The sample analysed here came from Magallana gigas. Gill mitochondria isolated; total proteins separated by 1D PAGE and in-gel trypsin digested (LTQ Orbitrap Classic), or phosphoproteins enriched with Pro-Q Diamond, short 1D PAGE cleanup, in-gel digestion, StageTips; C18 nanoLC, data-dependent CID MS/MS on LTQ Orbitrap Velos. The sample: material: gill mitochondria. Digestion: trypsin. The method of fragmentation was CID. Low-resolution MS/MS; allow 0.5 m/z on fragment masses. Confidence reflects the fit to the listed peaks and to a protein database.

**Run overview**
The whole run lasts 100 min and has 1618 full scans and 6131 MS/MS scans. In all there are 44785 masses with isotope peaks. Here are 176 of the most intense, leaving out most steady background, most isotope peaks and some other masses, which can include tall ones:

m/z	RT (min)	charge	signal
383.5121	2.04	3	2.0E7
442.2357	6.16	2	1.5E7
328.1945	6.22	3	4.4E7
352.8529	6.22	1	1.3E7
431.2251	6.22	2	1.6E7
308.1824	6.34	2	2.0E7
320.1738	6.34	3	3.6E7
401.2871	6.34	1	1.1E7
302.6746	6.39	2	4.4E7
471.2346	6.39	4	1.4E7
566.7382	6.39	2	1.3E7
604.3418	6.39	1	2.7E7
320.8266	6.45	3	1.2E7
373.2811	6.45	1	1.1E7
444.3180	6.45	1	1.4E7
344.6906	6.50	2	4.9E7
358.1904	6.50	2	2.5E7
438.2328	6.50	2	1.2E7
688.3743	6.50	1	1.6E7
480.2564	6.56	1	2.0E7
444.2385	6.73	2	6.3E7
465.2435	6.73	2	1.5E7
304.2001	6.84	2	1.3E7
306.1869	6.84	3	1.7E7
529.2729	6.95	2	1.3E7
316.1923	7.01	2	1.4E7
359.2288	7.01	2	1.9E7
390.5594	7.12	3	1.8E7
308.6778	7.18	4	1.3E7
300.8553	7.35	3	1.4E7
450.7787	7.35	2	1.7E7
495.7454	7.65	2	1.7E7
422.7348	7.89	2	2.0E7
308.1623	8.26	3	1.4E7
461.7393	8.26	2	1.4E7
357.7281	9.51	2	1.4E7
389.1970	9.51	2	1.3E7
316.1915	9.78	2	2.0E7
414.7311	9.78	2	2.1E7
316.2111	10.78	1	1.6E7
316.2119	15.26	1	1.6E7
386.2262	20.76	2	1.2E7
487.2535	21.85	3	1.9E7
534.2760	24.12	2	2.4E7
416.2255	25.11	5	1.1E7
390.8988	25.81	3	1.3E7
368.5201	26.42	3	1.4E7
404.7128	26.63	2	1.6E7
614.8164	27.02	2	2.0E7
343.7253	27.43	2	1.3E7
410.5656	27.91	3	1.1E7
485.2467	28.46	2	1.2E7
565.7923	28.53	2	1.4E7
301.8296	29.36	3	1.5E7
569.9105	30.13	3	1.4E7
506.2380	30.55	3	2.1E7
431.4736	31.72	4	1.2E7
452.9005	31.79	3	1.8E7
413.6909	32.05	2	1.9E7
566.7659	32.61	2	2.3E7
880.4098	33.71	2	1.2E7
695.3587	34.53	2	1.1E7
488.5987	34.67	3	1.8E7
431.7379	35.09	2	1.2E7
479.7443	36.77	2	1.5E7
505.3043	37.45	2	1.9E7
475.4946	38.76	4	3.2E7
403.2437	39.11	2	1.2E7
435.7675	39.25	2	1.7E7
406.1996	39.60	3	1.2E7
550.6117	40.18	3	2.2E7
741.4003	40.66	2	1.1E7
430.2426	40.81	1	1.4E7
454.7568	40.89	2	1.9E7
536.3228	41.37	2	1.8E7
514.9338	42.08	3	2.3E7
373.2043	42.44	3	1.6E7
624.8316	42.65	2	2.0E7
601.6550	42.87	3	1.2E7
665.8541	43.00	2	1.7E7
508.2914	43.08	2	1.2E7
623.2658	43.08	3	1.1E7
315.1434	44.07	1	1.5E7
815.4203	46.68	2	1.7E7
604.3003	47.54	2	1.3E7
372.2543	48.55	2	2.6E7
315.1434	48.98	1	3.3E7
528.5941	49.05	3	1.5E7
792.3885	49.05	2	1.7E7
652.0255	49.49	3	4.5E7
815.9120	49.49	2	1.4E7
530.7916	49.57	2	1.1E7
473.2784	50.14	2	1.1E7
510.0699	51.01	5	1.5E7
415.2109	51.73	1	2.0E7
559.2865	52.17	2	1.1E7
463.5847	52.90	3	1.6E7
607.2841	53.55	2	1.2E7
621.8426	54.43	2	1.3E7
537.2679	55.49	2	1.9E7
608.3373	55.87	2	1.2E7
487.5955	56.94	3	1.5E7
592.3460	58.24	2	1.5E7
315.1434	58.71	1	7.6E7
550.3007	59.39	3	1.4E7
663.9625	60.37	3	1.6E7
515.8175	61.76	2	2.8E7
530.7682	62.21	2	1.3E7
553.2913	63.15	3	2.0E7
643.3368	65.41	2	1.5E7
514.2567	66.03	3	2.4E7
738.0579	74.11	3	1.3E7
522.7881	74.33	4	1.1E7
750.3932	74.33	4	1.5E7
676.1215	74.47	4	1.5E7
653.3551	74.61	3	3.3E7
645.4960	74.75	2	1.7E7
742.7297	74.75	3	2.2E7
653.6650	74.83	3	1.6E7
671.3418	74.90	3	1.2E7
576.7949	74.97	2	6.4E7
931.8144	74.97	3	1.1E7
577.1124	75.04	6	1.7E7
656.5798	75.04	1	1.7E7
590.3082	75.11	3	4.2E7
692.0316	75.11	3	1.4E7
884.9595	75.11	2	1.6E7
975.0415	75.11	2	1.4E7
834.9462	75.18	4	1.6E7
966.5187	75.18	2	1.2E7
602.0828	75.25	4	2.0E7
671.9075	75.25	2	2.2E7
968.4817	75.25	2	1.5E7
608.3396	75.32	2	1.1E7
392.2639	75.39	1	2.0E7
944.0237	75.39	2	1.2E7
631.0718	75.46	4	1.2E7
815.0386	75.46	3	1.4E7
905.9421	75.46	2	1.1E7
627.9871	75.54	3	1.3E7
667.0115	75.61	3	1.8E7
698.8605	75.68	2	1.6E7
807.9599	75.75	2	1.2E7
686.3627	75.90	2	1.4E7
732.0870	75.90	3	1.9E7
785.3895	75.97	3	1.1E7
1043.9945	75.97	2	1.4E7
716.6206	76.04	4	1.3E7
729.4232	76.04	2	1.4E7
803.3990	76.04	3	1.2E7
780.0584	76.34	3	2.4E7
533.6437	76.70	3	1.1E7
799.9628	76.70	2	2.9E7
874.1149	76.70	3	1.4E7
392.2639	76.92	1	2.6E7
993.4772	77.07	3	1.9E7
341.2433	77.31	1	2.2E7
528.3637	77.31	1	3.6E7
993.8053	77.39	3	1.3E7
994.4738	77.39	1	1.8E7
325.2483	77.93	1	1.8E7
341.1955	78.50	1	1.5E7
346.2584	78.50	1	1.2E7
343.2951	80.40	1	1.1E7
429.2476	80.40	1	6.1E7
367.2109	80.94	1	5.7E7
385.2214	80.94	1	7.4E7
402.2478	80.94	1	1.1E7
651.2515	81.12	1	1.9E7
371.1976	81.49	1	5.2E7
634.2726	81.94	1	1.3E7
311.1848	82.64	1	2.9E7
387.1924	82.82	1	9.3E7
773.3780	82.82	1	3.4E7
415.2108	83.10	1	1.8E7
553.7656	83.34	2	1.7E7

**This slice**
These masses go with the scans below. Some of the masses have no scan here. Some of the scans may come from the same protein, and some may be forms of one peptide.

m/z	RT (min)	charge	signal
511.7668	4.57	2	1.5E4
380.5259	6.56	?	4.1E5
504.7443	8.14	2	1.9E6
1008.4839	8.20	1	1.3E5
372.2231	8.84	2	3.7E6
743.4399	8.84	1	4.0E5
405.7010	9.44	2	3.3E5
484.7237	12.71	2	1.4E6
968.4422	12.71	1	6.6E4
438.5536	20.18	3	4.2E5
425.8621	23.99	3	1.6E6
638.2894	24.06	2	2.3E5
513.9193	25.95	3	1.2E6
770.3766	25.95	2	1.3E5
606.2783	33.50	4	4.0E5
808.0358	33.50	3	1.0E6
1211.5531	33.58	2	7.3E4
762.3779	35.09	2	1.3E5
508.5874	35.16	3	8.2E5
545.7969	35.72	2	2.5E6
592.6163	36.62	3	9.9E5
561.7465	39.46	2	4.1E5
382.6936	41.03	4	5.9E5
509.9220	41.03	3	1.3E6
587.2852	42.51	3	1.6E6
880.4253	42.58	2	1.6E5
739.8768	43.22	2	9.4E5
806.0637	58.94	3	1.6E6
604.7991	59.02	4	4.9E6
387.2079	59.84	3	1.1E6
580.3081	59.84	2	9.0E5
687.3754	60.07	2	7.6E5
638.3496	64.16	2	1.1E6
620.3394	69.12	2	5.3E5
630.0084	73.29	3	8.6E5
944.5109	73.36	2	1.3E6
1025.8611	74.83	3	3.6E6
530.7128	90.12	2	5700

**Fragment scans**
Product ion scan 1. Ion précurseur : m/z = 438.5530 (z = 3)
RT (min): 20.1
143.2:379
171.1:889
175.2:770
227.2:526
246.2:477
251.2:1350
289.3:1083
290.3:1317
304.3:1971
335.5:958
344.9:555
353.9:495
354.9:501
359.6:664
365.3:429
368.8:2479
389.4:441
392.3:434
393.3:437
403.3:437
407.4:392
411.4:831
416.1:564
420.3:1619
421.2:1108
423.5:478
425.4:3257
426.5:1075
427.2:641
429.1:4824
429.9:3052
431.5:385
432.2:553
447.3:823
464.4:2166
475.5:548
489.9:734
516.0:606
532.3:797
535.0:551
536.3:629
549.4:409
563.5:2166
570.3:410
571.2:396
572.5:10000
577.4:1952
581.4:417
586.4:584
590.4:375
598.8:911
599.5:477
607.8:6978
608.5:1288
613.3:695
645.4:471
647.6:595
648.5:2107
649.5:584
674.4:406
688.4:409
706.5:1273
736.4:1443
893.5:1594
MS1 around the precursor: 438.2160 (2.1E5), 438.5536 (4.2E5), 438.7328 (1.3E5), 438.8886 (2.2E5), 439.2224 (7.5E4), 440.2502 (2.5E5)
Interpreted peaks:
b7^2+ 425.4
b6^2+ 368.8
y4 464.4
b5^2+ 304.3
y5 577.4
b6 736.4
y6 706.5
y5^2+ 289.3
y4-17 447.3
b8^2+ 489.9
b4 536.3
b2-17 227.2
y6^2+ 353.9
y7^2+ 389.4
Best match: SREYAEIETSK at M+1 (99%)
From: Major vault protein (CGI_10024475, K1QQR1, Magallana gigas)

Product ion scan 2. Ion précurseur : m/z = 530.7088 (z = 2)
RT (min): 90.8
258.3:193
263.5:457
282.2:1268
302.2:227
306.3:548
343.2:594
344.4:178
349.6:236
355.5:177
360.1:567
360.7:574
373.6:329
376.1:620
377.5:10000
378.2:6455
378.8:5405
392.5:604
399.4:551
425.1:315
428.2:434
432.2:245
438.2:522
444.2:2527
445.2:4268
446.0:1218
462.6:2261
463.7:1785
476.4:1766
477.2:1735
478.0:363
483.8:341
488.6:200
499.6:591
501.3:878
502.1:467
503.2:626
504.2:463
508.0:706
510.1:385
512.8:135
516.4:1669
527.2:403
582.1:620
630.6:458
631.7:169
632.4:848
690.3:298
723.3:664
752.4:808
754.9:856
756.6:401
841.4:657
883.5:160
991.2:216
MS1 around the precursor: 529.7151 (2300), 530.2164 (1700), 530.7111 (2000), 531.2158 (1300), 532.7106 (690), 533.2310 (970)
Interpreted peaks: no ion series assigned
Best match: none found

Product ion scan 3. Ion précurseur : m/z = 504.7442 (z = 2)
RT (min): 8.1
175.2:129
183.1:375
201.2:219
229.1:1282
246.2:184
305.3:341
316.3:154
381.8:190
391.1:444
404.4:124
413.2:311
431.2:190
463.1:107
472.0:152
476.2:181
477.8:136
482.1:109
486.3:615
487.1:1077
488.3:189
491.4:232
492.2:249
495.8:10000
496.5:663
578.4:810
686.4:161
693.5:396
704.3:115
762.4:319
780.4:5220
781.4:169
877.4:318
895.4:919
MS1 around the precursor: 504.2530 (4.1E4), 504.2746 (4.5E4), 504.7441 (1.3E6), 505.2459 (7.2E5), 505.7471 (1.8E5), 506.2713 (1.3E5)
Interpreted peaks:
precursor-18^2+ 495.8
y8 780.4
b2 229.1
y9 895.4
y6 578.4
y7 693.5
y3 305.3
y8-18 762.4
y9-18 877.4
b4-18 413.2
y5 491.4
y8 iso1 781.4
b3 316.3
Best match: IDSDSSVSAK (99%)
From: Voltage-dependent anion-selective channel protein 2 (CGI_10008722, K1QXY2, Magallana gigas)

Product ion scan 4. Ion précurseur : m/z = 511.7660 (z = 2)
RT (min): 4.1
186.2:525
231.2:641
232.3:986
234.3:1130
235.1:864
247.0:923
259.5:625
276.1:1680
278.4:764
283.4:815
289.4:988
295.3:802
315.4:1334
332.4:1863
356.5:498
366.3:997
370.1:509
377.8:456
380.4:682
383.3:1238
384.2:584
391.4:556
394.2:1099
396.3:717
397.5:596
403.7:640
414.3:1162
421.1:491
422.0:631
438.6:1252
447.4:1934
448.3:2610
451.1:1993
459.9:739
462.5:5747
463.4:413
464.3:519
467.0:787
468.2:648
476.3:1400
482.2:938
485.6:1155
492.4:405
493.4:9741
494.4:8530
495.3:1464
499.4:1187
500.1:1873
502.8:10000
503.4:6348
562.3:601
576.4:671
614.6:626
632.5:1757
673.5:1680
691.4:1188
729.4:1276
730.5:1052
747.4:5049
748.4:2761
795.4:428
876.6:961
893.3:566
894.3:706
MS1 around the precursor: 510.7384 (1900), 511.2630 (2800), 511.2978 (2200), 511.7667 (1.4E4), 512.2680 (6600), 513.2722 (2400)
Interpreted peaks:
precursor-18^2+ 502.8
y7 747.4
b4 448.3
y4 447.4
y3 332.4
y6 632.5
b2 276.1
b6-18 673.5
y7-18 729.4
y8^2+ 438.6
b6 691.4
b8 876.6
b5 576.4
y6-18 614.6
b3 391.4
Best match: FKDGKDGQK (99%)
From: Short-chain collagen C4 (A0A8W8IGW0, Magallana gigas)

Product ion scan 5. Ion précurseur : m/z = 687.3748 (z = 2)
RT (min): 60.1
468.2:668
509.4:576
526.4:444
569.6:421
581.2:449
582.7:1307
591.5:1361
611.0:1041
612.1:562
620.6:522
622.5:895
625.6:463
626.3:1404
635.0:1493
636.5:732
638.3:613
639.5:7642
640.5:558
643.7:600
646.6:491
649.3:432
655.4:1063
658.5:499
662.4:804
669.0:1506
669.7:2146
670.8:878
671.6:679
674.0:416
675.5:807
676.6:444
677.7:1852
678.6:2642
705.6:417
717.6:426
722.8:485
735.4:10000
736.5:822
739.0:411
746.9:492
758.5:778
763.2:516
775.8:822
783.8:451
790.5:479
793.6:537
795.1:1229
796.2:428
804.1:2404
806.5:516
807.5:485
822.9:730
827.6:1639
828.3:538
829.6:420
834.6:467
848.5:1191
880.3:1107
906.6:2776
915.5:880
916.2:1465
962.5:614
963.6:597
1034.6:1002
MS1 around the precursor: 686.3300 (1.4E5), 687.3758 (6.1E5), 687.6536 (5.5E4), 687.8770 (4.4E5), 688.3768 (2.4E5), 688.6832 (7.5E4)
Interpreted peaks:
y8 735.4
b6 639.5
b9 906.6
precursor-18^2+ 678.6
b13^2+ 635.0
b12^2+ 591.5
y9 848.5
b11 1034.6
b6-17 622.5
y5 468.2
y10 962.5
y7 638.3
b5-17 509.4
b6 iso1 640.5
b8 793.6
y6 581.2
b5 526.4
Best match: KLGINLPGLGAM[+15.9949]SS (99%)
From: Mitochondrial import receptor subunit TOM70 (A0A8W8KPE4, Magallana gigas)

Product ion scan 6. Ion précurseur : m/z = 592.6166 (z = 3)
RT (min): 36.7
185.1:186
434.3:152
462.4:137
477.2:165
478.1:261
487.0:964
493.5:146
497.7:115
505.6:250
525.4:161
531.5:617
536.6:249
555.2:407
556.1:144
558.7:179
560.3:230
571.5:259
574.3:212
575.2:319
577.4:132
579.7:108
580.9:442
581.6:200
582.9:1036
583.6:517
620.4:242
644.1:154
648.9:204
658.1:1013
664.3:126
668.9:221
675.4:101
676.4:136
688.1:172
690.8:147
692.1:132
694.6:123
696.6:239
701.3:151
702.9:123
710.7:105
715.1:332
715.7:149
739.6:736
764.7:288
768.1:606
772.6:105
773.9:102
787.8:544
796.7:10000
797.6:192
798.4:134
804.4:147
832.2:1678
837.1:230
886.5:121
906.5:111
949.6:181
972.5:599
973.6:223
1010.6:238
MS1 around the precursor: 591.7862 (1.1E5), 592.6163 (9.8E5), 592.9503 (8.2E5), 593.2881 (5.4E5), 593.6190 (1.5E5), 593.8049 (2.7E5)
Interpreted peaks:
y14^2+ 796.7
y15^2+ 832.2
y11^2+ 658.1
y8^2+ 487.0
y12^2+ 739.6
y14^3+ 531.5
y13^2+ 768.1
y8 972.5
y15^3+ 555.2
y4 560.3
y8 iso1 973.6
y11-18^2+ 648.9
Best match: LAGGYENVPTVDTHM[+15.9949]R (99%)
From: procollagen-lysine 5-dioxygenase (CGI_10025850, K1Q4W6, Magallana gigas)

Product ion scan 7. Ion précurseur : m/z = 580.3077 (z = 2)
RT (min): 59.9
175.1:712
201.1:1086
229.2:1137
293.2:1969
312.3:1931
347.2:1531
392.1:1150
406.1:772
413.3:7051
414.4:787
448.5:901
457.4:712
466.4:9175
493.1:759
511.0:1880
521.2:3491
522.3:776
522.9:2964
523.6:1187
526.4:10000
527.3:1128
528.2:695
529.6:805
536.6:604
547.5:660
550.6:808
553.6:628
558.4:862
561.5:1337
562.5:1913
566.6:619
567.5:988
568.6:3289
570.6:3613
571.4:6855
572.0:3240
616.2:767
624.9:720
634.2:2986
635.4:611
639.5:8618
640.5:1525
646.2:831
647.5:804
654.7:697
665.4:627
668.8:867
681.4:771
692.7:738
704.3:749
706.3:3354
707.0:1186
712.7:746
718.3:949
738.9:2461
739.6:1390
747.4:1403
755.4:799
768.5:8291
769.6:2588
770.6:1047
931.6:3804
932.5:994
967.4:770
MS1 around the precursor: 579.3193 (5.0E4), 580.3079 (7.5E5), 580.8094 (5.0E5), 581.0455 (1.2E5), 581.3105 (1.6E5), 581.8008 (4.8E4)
Interpreted peaks:
y4 526.4
y7^2+ 466.4
y5 639.5
y6 768.5
y3 413.3
precursor-18^2+ 571.4
y7 931.6
b4 521.2
b5 634.2
y8^2+ 522.9
y6 iso1 769.6
y2 312.3
y5 iso1 640.5
b6 747.4
b3 392.1
b2 229.2
y4 iso1 527.3
a2 201.1
y7 iso1 932.5
y3 iso1 414.4
b4 iso1 522.3
b8-18 967.4
y1 175.1
b5 iso1 635.4
Best match: DLYEIITHR (99%)
From: procollagen-lysine 5-dioxygenase (CGI_10025850, K1Q4W6, Magallana gigas)

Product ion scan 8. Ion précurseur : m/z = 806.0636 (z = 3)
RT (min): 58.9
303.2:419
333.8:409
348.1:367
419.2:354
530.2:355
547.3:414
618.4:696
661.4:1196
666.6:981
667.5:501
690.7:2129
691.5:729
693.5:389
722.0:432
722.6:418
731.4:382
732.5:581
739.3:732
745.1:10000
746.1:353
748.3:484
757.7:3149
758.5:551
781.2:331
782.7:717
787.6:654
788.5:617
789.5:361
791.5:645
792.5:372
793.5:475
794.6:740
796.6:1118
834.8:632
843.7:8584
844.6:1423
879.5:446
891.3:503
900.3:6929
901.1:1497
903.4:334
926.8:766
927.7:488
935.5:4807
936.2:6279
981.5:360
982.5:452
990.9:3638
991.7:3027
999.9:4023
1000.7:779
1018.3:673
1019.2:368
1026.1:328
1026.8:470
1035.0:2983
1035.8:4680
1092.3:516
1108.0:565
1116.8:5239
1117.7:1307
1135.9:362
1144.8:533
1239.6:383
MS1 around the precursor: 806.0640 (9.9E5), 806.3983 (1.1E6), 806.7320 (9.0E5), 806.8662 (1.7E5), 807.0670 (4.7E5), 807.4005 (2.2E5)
Interpreted peaks:
y20^3+ 745.1
y15^2+ 843.7
y16^2+ 900.3
y20^2+ 1116.8
y17^2+ 935.5
y18^2+ 999.9
y13^2+ or b21^3+ 757.7
y19^2+ 1035.0
y19^3+ 690.7
y5 or y18^3+ 666.6
b6 618.4
y12^2+ 722.0
b5 547.3
y11^2+ 693.5
y10-18 1239.6
b7 731.4
b3 348.1
y8 981.5
b4 419.2
b9 903.4
Best match: ALYAQALGDAGKFEEADREFSK (99%)
From: Mitochondrial import receptor subunit TOM70 (A0A8W8KPE4, Magallana gigas)

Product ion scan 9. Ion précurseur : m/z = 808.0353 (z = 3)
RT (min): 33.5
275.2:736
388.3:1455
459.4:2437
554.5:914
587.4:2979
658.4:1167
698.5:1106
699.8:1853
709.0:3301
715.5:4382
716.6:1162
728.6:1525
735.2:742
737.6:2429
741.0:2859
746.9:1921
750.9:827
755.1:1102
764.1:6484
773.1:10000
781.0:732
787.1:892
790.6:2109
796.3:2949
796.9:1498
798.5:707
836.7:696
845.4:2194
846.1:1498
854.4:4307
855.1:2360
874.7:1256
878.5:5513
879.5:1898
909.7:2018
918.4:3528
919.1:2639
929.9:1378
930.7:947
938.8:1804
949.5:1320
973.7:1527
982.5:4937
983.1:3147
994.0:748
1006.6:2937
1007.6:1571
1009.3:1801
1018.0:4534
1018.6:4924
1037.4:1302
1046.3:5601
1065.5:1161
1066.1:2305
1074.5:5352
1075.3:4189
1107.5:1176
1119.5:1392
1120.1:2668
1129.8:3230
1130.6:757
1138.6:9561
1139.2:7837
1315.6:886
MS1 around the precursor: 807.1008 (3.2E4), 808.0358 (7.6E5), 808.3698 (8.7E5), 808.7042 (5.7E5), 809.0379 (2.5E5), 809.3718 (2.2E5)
Interpreted peaks:
b15^2+ 773.1
b21^2+ 1138.6
b15-18^2+ 764.1
y19^2+ 1046.3
y7 878.5
b20^2+ 1074.5
b18^2+ 982.5
b19^2+ 1018.0
y6 715.5
b16^2+ 854.4
b17^2+ 918.4
b13^2+ 709.0
y5 587.4
y9 1006.6
y4 459.4
b14^2+ 737.6
b16-18^2+ 845.4
y20^3+ 746.9
y7 iso1 879.5
b13-18^2+ 699.8
y17^2+ 938.8
y9 iso1 1007.6
b18-18^2+ 973.7
b14-18^2+ 728.6
y3 388.3
y20^2+ 1119.5
y8 949.5
y16^2+ 874.7
y10 1107.5
b12^2+ or b6-17 658.4
y6 iso1 716.6
b20-18^2+ 1065.5
y10^2+ 554.5
b12 1315.6
y2 275.2
Best match: ALM[+15.9949]SQQN[+0.9840]GHSDETGAYQQALQK (85%)
From: a variant or close relative of Mitochondrial import receptor subunit TOM70 (A0A8W8KPE4, Magallana gigas)

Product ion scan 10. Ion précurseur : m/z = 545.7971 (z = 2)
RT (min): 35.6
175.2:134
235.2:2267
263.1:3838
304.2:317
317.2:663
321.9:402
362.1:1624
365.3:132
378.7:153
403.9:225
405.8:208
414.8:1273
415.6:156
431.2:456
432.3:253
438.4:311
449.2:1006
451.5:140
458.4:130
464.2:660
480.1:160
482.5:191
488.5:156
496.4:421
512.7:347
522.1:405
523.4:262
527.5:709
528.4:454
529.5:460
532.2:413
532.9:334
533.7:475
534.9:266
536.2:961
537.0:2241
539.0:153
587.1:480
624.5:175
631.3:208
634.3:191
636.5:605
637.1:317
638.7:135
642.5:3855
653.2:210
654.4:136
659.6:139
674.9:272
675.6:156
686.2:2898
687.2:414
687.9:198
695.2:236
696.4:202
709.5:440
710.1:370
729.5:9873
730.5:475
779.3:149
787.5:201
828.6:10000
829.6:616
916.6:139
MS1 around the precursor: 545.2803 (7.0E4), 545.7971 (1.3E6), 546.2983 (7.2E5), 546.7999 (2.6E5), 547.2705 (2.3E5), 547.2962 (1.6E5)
Interpreted peaks:
y7 828.6
y6 729.5
y5 642.5
b2 263.1
a2 235.2
precursor-18^2+ 537.0
b3 362.1
y7^2+ 414.8
b4 449.2
y7 iso1 829.6
y6 iso1 730.5
b4-18 431.2
y8^2+ 496.4
y2 304.2
b7 787.5
Best match: VYVSPLQER (99%)
From: procollagen-lysine 5-dioxygenase (CGI_10025850, K1Q4W6, Magallana gigas)

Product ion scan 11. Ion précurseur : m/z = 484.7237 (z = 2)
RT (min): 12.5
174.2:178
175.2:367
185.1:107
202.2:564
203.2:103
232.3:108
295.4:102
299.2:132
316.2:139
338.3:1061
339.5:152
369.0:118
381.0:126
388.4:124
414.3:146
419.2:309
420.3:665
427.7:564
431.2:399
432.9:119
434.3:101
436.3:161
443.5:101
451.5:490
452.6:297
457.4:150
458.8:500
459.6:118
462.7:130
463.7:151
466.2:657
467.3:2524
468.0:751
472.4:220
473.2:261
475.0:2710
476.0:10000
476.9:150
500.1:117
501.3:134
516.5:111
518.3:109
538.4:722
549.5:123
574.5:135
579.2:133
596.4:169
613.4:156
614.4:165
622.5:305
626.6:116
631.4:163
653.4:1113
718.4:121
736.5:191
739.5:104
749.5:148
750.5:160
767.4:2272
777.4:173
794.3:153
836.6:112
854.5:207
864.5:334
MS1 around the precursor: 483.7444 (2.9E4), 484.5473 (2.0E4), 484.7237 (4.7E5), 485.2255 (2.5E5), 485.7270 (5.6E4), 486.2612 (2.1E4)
Interpreted peaks:
precursor-18^2+ 476.0
y6 767.4
y5 653.4
y2 338.3
y4 538.4
b2 202.2
y7^2+ 427.7
y3 451.5
b4 431.2
y1 175.2
y7 854.5
Best match: NSNDSIYR (99%)
From: Major vault protein (CGI_10024475, K1QQR1, Magallana gigas)

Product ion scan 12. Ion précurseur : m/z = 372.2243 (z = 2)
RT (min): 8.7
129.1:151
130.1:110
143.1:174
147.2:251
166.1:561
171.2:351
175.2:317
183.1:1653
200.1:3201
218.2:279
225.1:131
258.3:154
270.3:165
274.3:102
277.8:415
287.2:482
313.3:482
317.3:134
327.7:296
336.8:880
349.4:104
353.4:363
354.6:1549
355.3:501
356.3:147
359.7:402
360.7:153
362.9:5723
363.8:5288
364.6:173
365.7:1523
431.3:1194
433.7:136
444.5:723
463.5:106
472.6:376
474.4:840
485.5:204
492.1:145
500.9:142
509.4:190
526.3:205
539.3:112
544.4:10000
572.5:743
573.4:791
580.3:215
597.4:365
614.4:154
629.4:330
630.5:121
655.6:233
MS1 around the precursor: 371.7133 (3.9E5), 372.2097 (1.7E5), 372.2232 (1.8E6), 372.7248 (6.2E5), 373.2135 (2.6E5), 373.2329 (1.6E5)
Interpreted peaks:
y5 544.4
precursor-18^2+ 362.9
b2 200.1
b2-17 183.1
y4 431.3
y6^2+ 336.8
b3 313.3
b6 597.4
y2 218.2
y1 147.2
Best match: AQLNVAK (95%)
From: Mitochondrial import receptor subunit TOM70 (A0A8W8KPE4, Magallana gigas)

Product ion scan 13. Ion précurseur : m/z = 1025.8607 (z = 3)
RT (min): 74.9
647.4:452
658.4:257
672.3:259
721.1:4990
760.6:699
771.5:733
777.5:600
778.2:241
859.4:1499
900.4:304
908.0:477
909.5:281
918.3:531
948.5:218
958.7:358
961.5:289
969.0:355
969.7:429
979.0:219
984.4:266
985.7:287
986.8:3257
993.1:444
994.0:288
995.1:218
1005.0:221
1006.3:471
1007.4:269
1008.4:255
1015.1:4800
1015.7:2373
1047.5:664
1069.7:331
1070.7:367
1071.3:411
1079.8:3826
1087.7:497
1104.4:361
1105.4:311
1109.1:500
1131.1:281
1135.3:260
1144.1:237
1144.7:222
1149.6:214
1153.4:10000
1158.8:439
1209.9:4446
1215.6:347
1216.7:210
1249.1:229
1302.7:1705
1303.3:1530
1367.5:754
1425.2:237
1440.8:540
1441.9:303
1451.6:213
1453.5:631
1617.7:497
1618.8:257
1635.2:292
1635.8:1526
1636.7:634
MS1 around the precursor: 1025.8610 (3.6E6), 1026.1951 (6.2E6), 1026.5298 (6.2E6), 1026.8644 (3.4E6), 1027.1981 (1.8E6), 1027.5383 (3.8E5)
Interpreted peaks:
y20^2+ 1153.4
y12^2+ 721.1
y18^2+ 1015.1
y21^2+ 1209.9
y19^2+ 1079.8
y17^2+ 986.8
y22^2+ 1302.7
b15 1635.8
y7 859.4
b7 771.5
b9 1047.5
b15 iso1 1636.7
y13^2+ 777.5
y12 1440.8
b20^2+ 1109.1
y9 1087.7
y5 647.4
b10 1104.4
y8 958.7
b10 iso1 1105.4
y12 iso1 1441.9
y15^2+ 909.5
Best match: VAGDEWLFEGPGTYIPQKEVVIEETIR (99%)
From: Major vault protein (CGI_10024475, K1QQR1, Magallana gigas)

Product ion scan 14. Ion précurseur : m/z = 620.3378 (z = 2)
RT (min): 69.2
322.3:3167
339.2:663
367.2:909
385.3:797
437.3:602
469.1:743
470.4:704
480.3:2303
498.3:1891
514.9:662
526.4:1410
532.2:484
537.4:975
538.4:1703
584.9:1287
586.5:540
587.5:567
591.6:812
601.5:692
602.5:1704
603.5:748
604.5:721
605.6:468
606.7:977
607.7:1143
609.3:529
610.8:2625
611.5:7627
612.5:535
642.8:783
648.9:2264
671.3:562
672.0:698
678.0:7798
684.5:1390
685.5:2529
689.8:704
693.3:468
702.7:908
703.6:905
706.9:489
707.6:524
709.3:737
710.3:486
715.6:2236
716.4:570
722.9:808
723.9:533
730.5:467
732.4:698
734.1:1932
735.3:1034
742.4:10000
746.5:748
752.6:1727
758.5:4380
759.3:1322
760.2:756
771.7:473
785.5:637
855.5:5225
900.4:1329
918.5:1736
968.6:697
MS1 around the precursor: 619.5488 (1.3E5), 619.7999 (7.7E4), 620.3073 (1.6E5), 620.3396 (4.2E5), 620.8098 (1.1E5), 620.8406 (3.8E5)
Interpreted peaks:
y6 742.4
precursor-18^2+ 611.5
y7 855.5
y2 322.3
y5 685.5
b5-18 480.3
b5 498.3
b9 918.5
y4 538.4
b7-18 684.5
b9-18 900.4
b6-18 537.4
b4-18 367.2
b4 385.3
y8 968.6
b8-18 785.5
y3 437.3
Best match: LGTIIGFTDFR (99%)
From: Carboxylesterase type B domain-containing protein (A0A8W8NP29, Magallana gigas)

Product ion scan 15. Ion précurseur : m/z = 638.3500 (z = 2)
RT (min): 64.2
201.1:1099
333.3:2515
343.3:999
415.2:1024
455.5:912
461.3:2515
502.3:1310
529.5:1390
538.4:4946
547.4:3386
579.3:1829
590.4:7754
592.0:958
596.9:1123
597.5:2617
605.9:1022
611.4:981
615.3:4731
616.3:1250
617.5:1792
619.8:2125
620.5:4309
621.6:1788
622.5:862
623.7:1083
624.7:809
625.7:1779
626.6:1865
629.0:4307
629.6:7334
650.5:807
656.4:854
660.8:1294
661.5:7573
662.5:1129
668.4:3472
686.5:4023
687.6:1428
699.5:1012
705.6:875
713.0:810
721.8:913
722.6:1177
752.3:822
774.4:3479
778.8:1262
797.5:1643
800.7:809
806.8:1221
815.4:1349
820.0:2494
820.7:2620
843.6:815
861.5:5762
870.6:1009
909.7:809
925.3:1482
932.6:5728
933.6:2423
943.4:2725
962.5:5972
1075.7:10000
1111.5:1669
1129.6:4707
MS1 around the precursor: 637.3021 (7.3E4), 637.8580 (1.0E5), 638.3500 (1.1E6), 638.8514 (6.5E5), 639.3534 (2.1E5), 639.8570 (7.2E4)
Interpreted peaks:
y9 1075.7
y4 590.4
y5 661.5
precursor-18^2+ 629.6
y8 962.5
y7 861.5
y9^2+ 538.4
b6 615.3
b10 1129.6
b7 686.5
y6 774.4
b9 943.4
b6-18 597.5
y2 333.3
y3 461.3
b8-18 797.5
b7 iso1 687.6
b8 815.4
b5 502.3
b6 iso1 616.3
y5 iso1 662.5
b2 201.1
b4 415.2
Best match: TVLTSLAEQWK (99%)
From: Spermatogenesis-associated protein 20-like TRX domain-containing protein (A0A8W8L061, Magallana gigas)

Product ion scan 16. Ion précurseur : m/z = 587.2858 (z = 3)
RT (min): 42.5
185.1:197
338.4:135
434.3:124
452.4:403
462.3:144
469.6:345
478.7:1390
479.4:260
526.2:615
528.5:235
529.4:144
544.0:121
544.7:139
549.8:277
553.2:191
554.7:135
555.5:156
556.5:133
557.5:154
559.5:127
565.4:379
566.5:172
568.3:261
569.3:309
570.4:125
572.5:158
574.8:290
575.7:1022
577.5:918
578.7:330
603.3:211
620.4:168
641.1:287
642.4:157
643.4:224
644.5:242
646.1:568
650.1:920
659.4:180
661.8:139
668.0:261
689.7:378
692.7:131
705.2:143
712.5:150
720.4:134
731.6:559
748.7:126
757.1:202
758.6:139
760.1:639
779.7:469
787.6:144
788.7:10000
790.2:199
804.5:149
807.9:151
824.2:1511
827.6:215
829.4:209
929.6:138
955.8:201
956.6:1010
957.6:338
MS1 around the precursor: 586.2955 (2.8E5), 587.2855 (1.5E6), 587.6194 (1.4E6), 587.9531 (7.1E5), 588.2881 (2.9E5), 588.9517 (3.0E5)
Compared with scan 6, this peptide measures about 15.99 Da lighter. Moved by the same mass, divided by the ion's charge: scan 6's y8 to 956.6, y8^2+ to 478.7, y11^2+ to 650.1, y12^2+ to 731.6, y13^2+ to 760.1.
Interpreted peaks:
y14^2+ 788.7
y15^2+ 824.2
y8^2+ 478.7
y8 956.6
y11^2+ 650.1
y13^2+ 760.1
y12^2+ 731.6
y8 iso1 957.6
y9^2+ 528.5
Best match: LAGGYENVPTVDTHMR (99%)
From: procollagen-lysine 5-dioxygenase (CGI_10025850, K1Q4W6, Magallana gigas)

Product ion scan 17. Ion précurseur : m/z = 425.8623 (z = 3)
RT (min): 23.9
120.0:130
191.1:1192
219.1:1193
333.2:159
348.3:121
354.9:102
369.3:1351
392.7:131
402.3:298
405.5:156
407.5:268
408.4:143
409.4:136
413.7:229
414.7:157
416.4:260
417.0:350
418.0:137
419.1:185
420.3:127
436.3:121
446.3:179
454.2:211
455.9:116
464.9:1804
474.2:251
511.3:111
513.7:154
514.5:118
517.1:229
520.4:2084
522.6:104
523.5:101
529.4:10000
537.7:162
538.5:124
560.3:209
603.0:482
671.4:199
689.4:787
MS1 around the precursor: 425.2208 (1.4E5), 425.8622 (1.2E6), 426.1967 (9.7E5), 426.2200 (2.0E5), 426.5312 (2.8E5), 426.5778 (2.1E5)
Interpreted peaks:
y9^2+ 529.4
y9-18^2+ 520.4
y8^2+ 464.9
y3 369.3
b2 219.1
a2 191.1
y10^2+ 603.0
y10^3+ 402.3
b8^2+ 454.2
Best match: AFEGYHSDPPR (99%)
From: procollagen-lysine 5-dioxygenase (CGI_10025850, K1Q4W6, Magallana gigas)

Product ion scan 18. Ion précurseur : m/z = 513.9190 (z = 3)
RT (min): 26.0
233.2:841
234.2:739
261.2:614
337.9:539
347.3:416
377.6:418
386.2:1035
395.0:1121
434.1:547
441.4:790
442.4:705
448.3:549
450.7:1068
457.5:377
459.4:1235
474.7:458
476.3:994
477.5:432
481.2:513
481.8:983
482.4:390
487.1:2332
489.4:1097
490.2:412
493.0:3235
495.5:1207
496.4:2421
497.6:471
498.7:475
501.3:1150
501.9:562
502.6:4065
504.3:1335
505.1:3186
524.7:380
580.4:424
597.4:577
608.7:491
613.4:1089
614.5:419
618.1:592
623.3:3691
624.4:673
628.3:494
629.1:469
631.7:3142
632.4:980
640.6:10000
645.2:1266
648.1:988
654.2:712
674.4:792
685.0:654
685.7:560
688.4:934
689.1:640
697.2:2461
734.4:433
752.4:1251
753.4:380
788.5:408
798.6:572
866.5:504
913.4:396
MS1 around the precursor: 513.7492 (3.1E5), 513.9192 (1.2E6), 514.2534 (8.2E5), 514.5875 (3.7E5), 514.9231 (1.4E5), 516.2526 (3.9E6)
Interpreted peaks:
y10^2+ 640.6
y5 623.3
y11^2+ or b11^2+ 697.2
y6 752.4
b7^2+ 459.4
b6^2+ 395.0
y4 476.3
a2 233.2
b5 674.4
y5 iso1 624.4
b2 261.2
b9^2+ 597.4
y7 866.5
y4 iso1 477.5
y3 347.3
b6 788.5
y6 iso1 753.4
Best match: FLREQNEM[+15.9949]ELSK (99%)
From: Major vault protein (CGI_10024475, K1QQR1, Magallana gigas)

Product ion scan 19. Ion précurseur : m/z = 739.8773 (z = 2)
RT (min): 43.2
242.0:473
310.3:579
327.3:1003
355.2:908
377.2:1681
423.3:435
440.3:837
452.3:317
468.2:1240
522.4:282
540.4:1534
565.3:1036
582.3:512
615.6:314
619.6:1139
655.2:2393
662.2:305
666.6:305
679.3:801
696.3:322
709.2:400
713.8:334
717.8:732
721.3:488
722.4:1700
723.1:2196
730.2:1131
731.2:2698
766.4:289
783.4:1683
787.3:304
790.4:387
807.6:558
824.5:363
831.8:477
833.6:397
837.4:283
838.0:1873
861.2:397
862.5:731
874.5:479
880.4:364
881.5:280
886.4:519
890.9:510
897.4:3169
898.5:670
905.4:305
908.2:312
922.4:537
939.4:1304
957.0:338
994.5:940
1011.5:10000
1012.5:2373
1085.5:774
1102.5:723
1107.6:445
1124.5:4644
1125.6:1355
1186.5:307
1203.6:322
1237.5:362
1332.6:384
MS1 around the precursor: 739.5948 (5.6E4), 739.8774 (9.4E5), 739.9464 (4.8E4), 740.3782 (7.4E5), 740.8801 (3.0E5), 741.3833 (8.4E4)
Interpreted peaks:
y8 1011.5
y9 1124.5
y7 897.4
precursor-18^2+ 731.2
y5 655.2
y8 iso1 1012.5
y6 783.4
y3 377.2
y4 540.4
y9 iso1 1125.6
b9 939.4
b5 468.2
y10^2+ 619.6
b6-17 565.3
a4 327.3
y8-17 994.5
b4 355.2
a5 or y7-18^2+ 440.3
b7-17 679.3
b10-17 1085.5
b10 1102.5
y7 iso1 898.5
b8-17 807.6
b9-17 922.4
b6 582.3
b3 242.0
y9-17 1107.6
b12 1332.6
y7-17 880.4
b8 824.5
y10 1237.5
b7 696.3
b11 1203.6
b11-17 1186.5
y6-17 766.4
Best match: LGALLNNQDYTEK (99%)
From: Spermatogenesis-associated protein 20-like TRX domain-containing protein (A0A8W8L061, Magallana gigas)

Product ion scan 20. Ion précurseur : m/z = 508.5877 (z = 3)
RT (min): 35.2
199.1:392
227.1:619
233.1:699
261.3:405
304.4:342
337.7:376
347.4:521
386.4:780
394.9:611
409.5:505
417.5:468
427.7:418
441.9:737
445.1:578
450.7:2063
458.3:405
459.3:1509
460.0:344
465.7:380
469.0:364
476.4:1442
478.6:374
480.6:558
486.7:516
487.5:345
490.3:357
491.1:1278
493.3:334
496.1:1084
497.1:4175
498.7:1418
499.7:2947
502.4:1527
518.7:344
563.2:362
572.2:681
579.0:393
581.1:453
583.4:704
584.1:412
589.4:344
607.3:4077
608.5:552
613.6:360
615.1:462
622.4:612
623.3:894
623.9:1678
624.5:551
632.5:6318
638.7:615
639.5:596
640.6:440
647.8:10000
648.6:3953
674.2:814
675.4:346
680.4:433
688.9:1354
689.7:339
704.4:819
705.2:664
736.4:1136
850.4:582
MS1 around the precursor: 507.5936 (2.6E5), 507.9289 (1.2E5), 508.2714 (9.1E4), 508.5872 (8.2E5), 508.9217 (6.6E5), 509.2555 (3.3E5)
Against scan 18, the neutral mass is about 15.99 Da lighter. The peaks in common include scan 18's b2, b5, y3 and y4. Moved by the same mass, divided by the ion's charge: scan 18's y5 to 607.3, y6 to 736.4, y7 to 850.4, y10^2+ to 632.5.
Interpreted peaks:
y10^2+ 632.5
y5 607.3
b7-18^2+ or b7-17^2+ 450.7
b7^2+ or y4-17 459.3
y4 476.4
y11^2+ 688.9
y6 736.4
y10-18^2+ 623.3
b5 674.2
a2 233.1
y7 850.4
y5 iso1 608.5
y3 347.4
b2 261.3
y4-18 458.3
b5 iso1 675.4
Best match: FLREQNEMELSK (99%)
From: Major vault protein (CGI_10024475, K1QQR1, Magallana gigas)

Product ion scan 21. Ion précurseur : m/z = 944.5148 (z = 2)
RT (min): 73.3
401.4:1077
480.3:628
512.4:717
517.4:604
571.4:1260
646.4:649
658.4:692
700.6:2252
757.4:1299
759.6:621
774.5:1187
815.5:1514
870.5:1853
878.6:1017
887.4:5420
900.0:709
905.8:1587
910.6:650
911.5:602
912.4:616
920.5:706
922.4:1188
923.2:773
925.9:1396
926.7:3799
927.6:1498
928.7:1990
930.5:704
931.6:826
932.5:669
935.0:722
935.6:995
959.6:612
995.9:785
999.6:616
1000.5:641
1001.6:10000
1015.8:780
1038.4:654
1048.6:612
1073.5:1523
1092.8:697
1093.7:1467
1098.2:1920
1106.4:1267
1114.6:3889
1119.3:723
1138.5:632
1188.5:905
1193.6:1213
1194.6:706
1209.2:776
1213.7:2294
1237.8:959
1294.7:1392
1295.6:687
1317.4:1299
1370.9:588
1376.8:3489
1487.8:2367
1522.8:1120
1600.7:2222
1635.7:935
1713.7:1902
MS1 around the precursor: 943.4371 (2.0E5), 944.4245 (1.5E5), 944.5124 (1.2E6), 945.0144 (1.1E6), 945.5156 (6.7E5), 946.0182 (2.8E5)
Interpreted peaks:
y9 1001.6
b8 887.4
y10 1114.6
b9-18 926.7
y12 1376.8
b14 1487.8
y11 1213.7
y6 700.6
b15 1600.7
b16 1713.7
b8-17 870.5
b10 1073.5
y7 815.5
b7-17 757.4
b12 1317.4
y5 571.4
b7 774.5
y3 401.4
precursor-18^2+ 935.6
b11 1188.5
b5 512.4
b6-17 658.4
Best match: GIQNVYVLGEDEGLILR (99%)
From: Major vault protein (CGI_10024475, K1QQR1, Magallana gigas)

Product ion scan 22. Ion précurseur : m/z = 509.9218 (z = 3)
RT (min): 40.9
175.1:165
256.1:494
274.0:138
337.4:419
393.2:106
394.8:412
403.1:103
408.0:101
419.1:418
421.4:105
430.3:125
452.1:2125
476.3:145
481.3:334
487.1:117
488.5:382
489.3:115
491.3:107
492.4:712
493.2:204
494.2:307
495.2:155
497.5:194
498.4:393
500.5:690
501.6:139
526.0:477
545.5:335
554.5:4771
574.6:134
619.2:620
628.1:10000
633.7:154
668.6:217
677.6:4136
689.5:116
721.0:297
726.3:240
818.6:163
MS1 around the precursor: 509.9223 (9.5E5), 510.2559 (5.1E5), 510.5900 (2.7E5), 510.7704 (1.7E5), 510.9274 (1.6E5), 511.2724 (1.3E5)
Interpreted peaks:
y10^2+ or b11^2+ 628.1
y9^2+ 554.5
y11^2+ or b12^2+ 677.6
b9^2+ 492.4
y8^2+ 526.0
y5^2+ 337.4
y6^2+ 394.8
y12^2+ 721.0
Best match: SSVFGFDDKDRVR (99%)
From: Major vault protein (CGI_10024475, K1QQR1, Magallana gigas)

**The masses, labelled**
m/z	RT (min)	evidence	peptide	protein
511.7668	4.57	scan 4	FKDGKDGQK	Short-chain collagen C4 (A0A8W8IGW0)
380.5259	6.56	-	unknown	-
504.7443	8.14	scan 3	IDSDSSVSAK	Voltage-dependent anion-selective channel protein 2 (K1QXY2)
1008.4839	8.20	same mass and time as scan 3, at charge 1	IDSDSSVSAK	Voltage-dependent anion-selective channel protein 2 (K1QXY2)
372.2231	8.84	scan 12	AQLNVAK	Mitochondrial import receptor subunit TOM70 (A0A8W8KPE4)
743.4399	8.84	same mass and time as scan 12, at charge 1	AQLNVAK	Mitochondrial import receptor subunit TOM70 (A0A8W8KPE4)
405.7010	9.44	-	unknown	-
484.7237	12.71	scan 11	NSNDSIYR	Major vault protein (K1QQR1)
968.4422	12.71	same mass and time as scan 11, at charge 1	NSNDSIYR	Major vault protein (K1QQR1)
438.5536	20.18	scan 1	SREYAEIETSK at M+1	Major vault protein (K1QQR1)
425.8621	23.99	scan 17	AFEGYHSDPPR	procollagen-lysine 5-dioxygenase (K1Q4W6)
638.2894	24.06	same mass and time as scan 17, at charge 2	AFEGYHSDPPR	procollagen-lysine 5-dioxygenase (K1Q4W6)
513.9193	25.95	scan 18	FLREQNEM[+15.9949]ELSK	Major vault protein (K1QQR1)
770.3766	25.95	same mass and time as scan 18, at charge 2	FLREQNEM[+15.9949]ELSK	Major vault protein (K1QQR1)
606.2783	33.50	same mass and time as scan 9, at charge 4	ALM[+15.9949]SQQN[+0.9840]GHSDETGAYQQALQK	a variant or close relative of Mitochondrial import receptor subunit TOM70 (A0A8W8KPE4)
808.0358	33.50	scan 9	ALM[+15.9949]SQQN[+0.9840]GHSDETGAYQQALQK	a variant or close relative of Mitochondrial import receptor subunit TOM70 (A0A8W8KPE4)
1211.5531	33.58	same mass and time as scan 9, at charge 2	ALM[+15.9949]SQQN[+0.9840]GHSDETGAYQQALQK	a variant or close relative of Mitochondrial import receptor subunit TOM70 (A0A8W8KPE4)
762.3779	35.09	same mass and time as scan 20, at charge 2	FLREQNEMELSK	Major vault protein (K1QQR1)
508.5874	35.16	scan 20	FLREQNEMELSK	Major vault protein (K1QQR1)
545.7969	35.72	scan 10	VYVSPLQER	procollagen-lysine 5-dioxygenase (K1Q4W6)
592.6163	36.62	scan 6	LAGGYENVPTVDTHM[+15.9949]R	procollagen-lysine 5-dioxygenase (K1Q4W6)
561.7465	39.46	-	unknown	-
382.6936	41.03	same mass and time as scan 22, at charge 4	SSVFGFDDKDRVR	Major vault protein (K1QQR1)
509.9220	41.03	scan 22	SSVFGFDDKDRVR	Major vault protein (K1QQR1)
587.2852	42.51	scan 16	LAGGYENVPTVDTHMR	procollagen-lysine 5-dioxygenase (K1Q4W6)
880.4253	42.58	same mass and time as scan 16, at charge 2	LAGGYENVPTVDTHMR	procollagen-lysine 5-dioxygenase (K1Q4W6)
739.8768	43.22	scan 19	LGALLNNQDYTEK	Spermatogenesis-associated protein 20-like TRX domain-containing protein (A0A8W8L061)
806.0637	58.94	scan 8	ALYAQALGDAGKFEEADREFSK	Mitochondrial import receptor subunit TOM70 (A0A8W8KPE4)
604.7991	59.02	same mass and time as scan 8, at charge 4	ALYAQALGDAGKFEEADREFSK	Mitochondrial import receptor subunit TOM70 (A0A8W8KPE4)
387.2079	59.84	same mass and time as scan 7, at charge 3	DLYEIITHR	procollagen-lysine 5-dioxygenase (K1Q4W6)
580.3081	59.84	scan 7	DLYEIITHR	procollagen-lysine 5-dioxygenase (K1Q4W6)
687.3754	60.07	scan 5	KLGINLPGLGAM[+15.9949]SS	Mitochondrial import receptor subunit TOM70 (A0A8W8KPE4)
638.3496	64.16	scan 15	TVLTSLAEQWK	Spermatogenesis-associated protein 20-like TRX domain-containing protein (A0A8W8L061)
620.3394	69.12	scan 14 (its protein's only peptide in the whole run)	LGTIIGFTDFR	Carboxylesterase type B domain-containing protein (A0A8W8NP29) (rests on one peptide)
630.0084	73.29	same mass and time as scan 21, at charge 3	GIQNVYVLGEDEGLILR	Major vault protein (K1QQR1)
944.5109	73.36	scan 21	GIQNVYVLGEDEGLILR	Major vault protein (K1QQR1)
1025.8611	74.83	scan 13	VAGDEWLFEGPGTYIPQKEVVIEETIR	Major vault protein (K1QQR1)
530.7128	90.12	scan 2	unknown	-

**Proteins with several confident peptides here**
- Scans 1, 11, 13, 18, 20, 21 and 22: 6 peptides of Major vault protein (CGI_10024475, K1QQR1, Magallana gigas). These scans cover residues 4-11, 140-166, 321-337, 599-611 and 760-782 of its 857 residues.
- Scans 5, 8, 9 and 12: 4 peptides of Mitochondrial import receptor subunit TOM70 (A0A8W8KPE4, Magallana gigas) or of its close relatives.
- Scans 6, 7, 10, 16 and 17: 4 peptides of procollagen-lysine 5-dioxygenase (CGI_10025850, K1Q4W6, Magallana gigas). These scans cover residues 168-176, 591-606 and 620-639 of its 730 residues.
- Scans 15 and 19: 2 peptides of Spermatogenesis-associated protein 20-like TRX domain-containing protein (A0A8W8L061, Magallana gigas). These scans cover residues 192-202 and 650-662 of its 782 residues.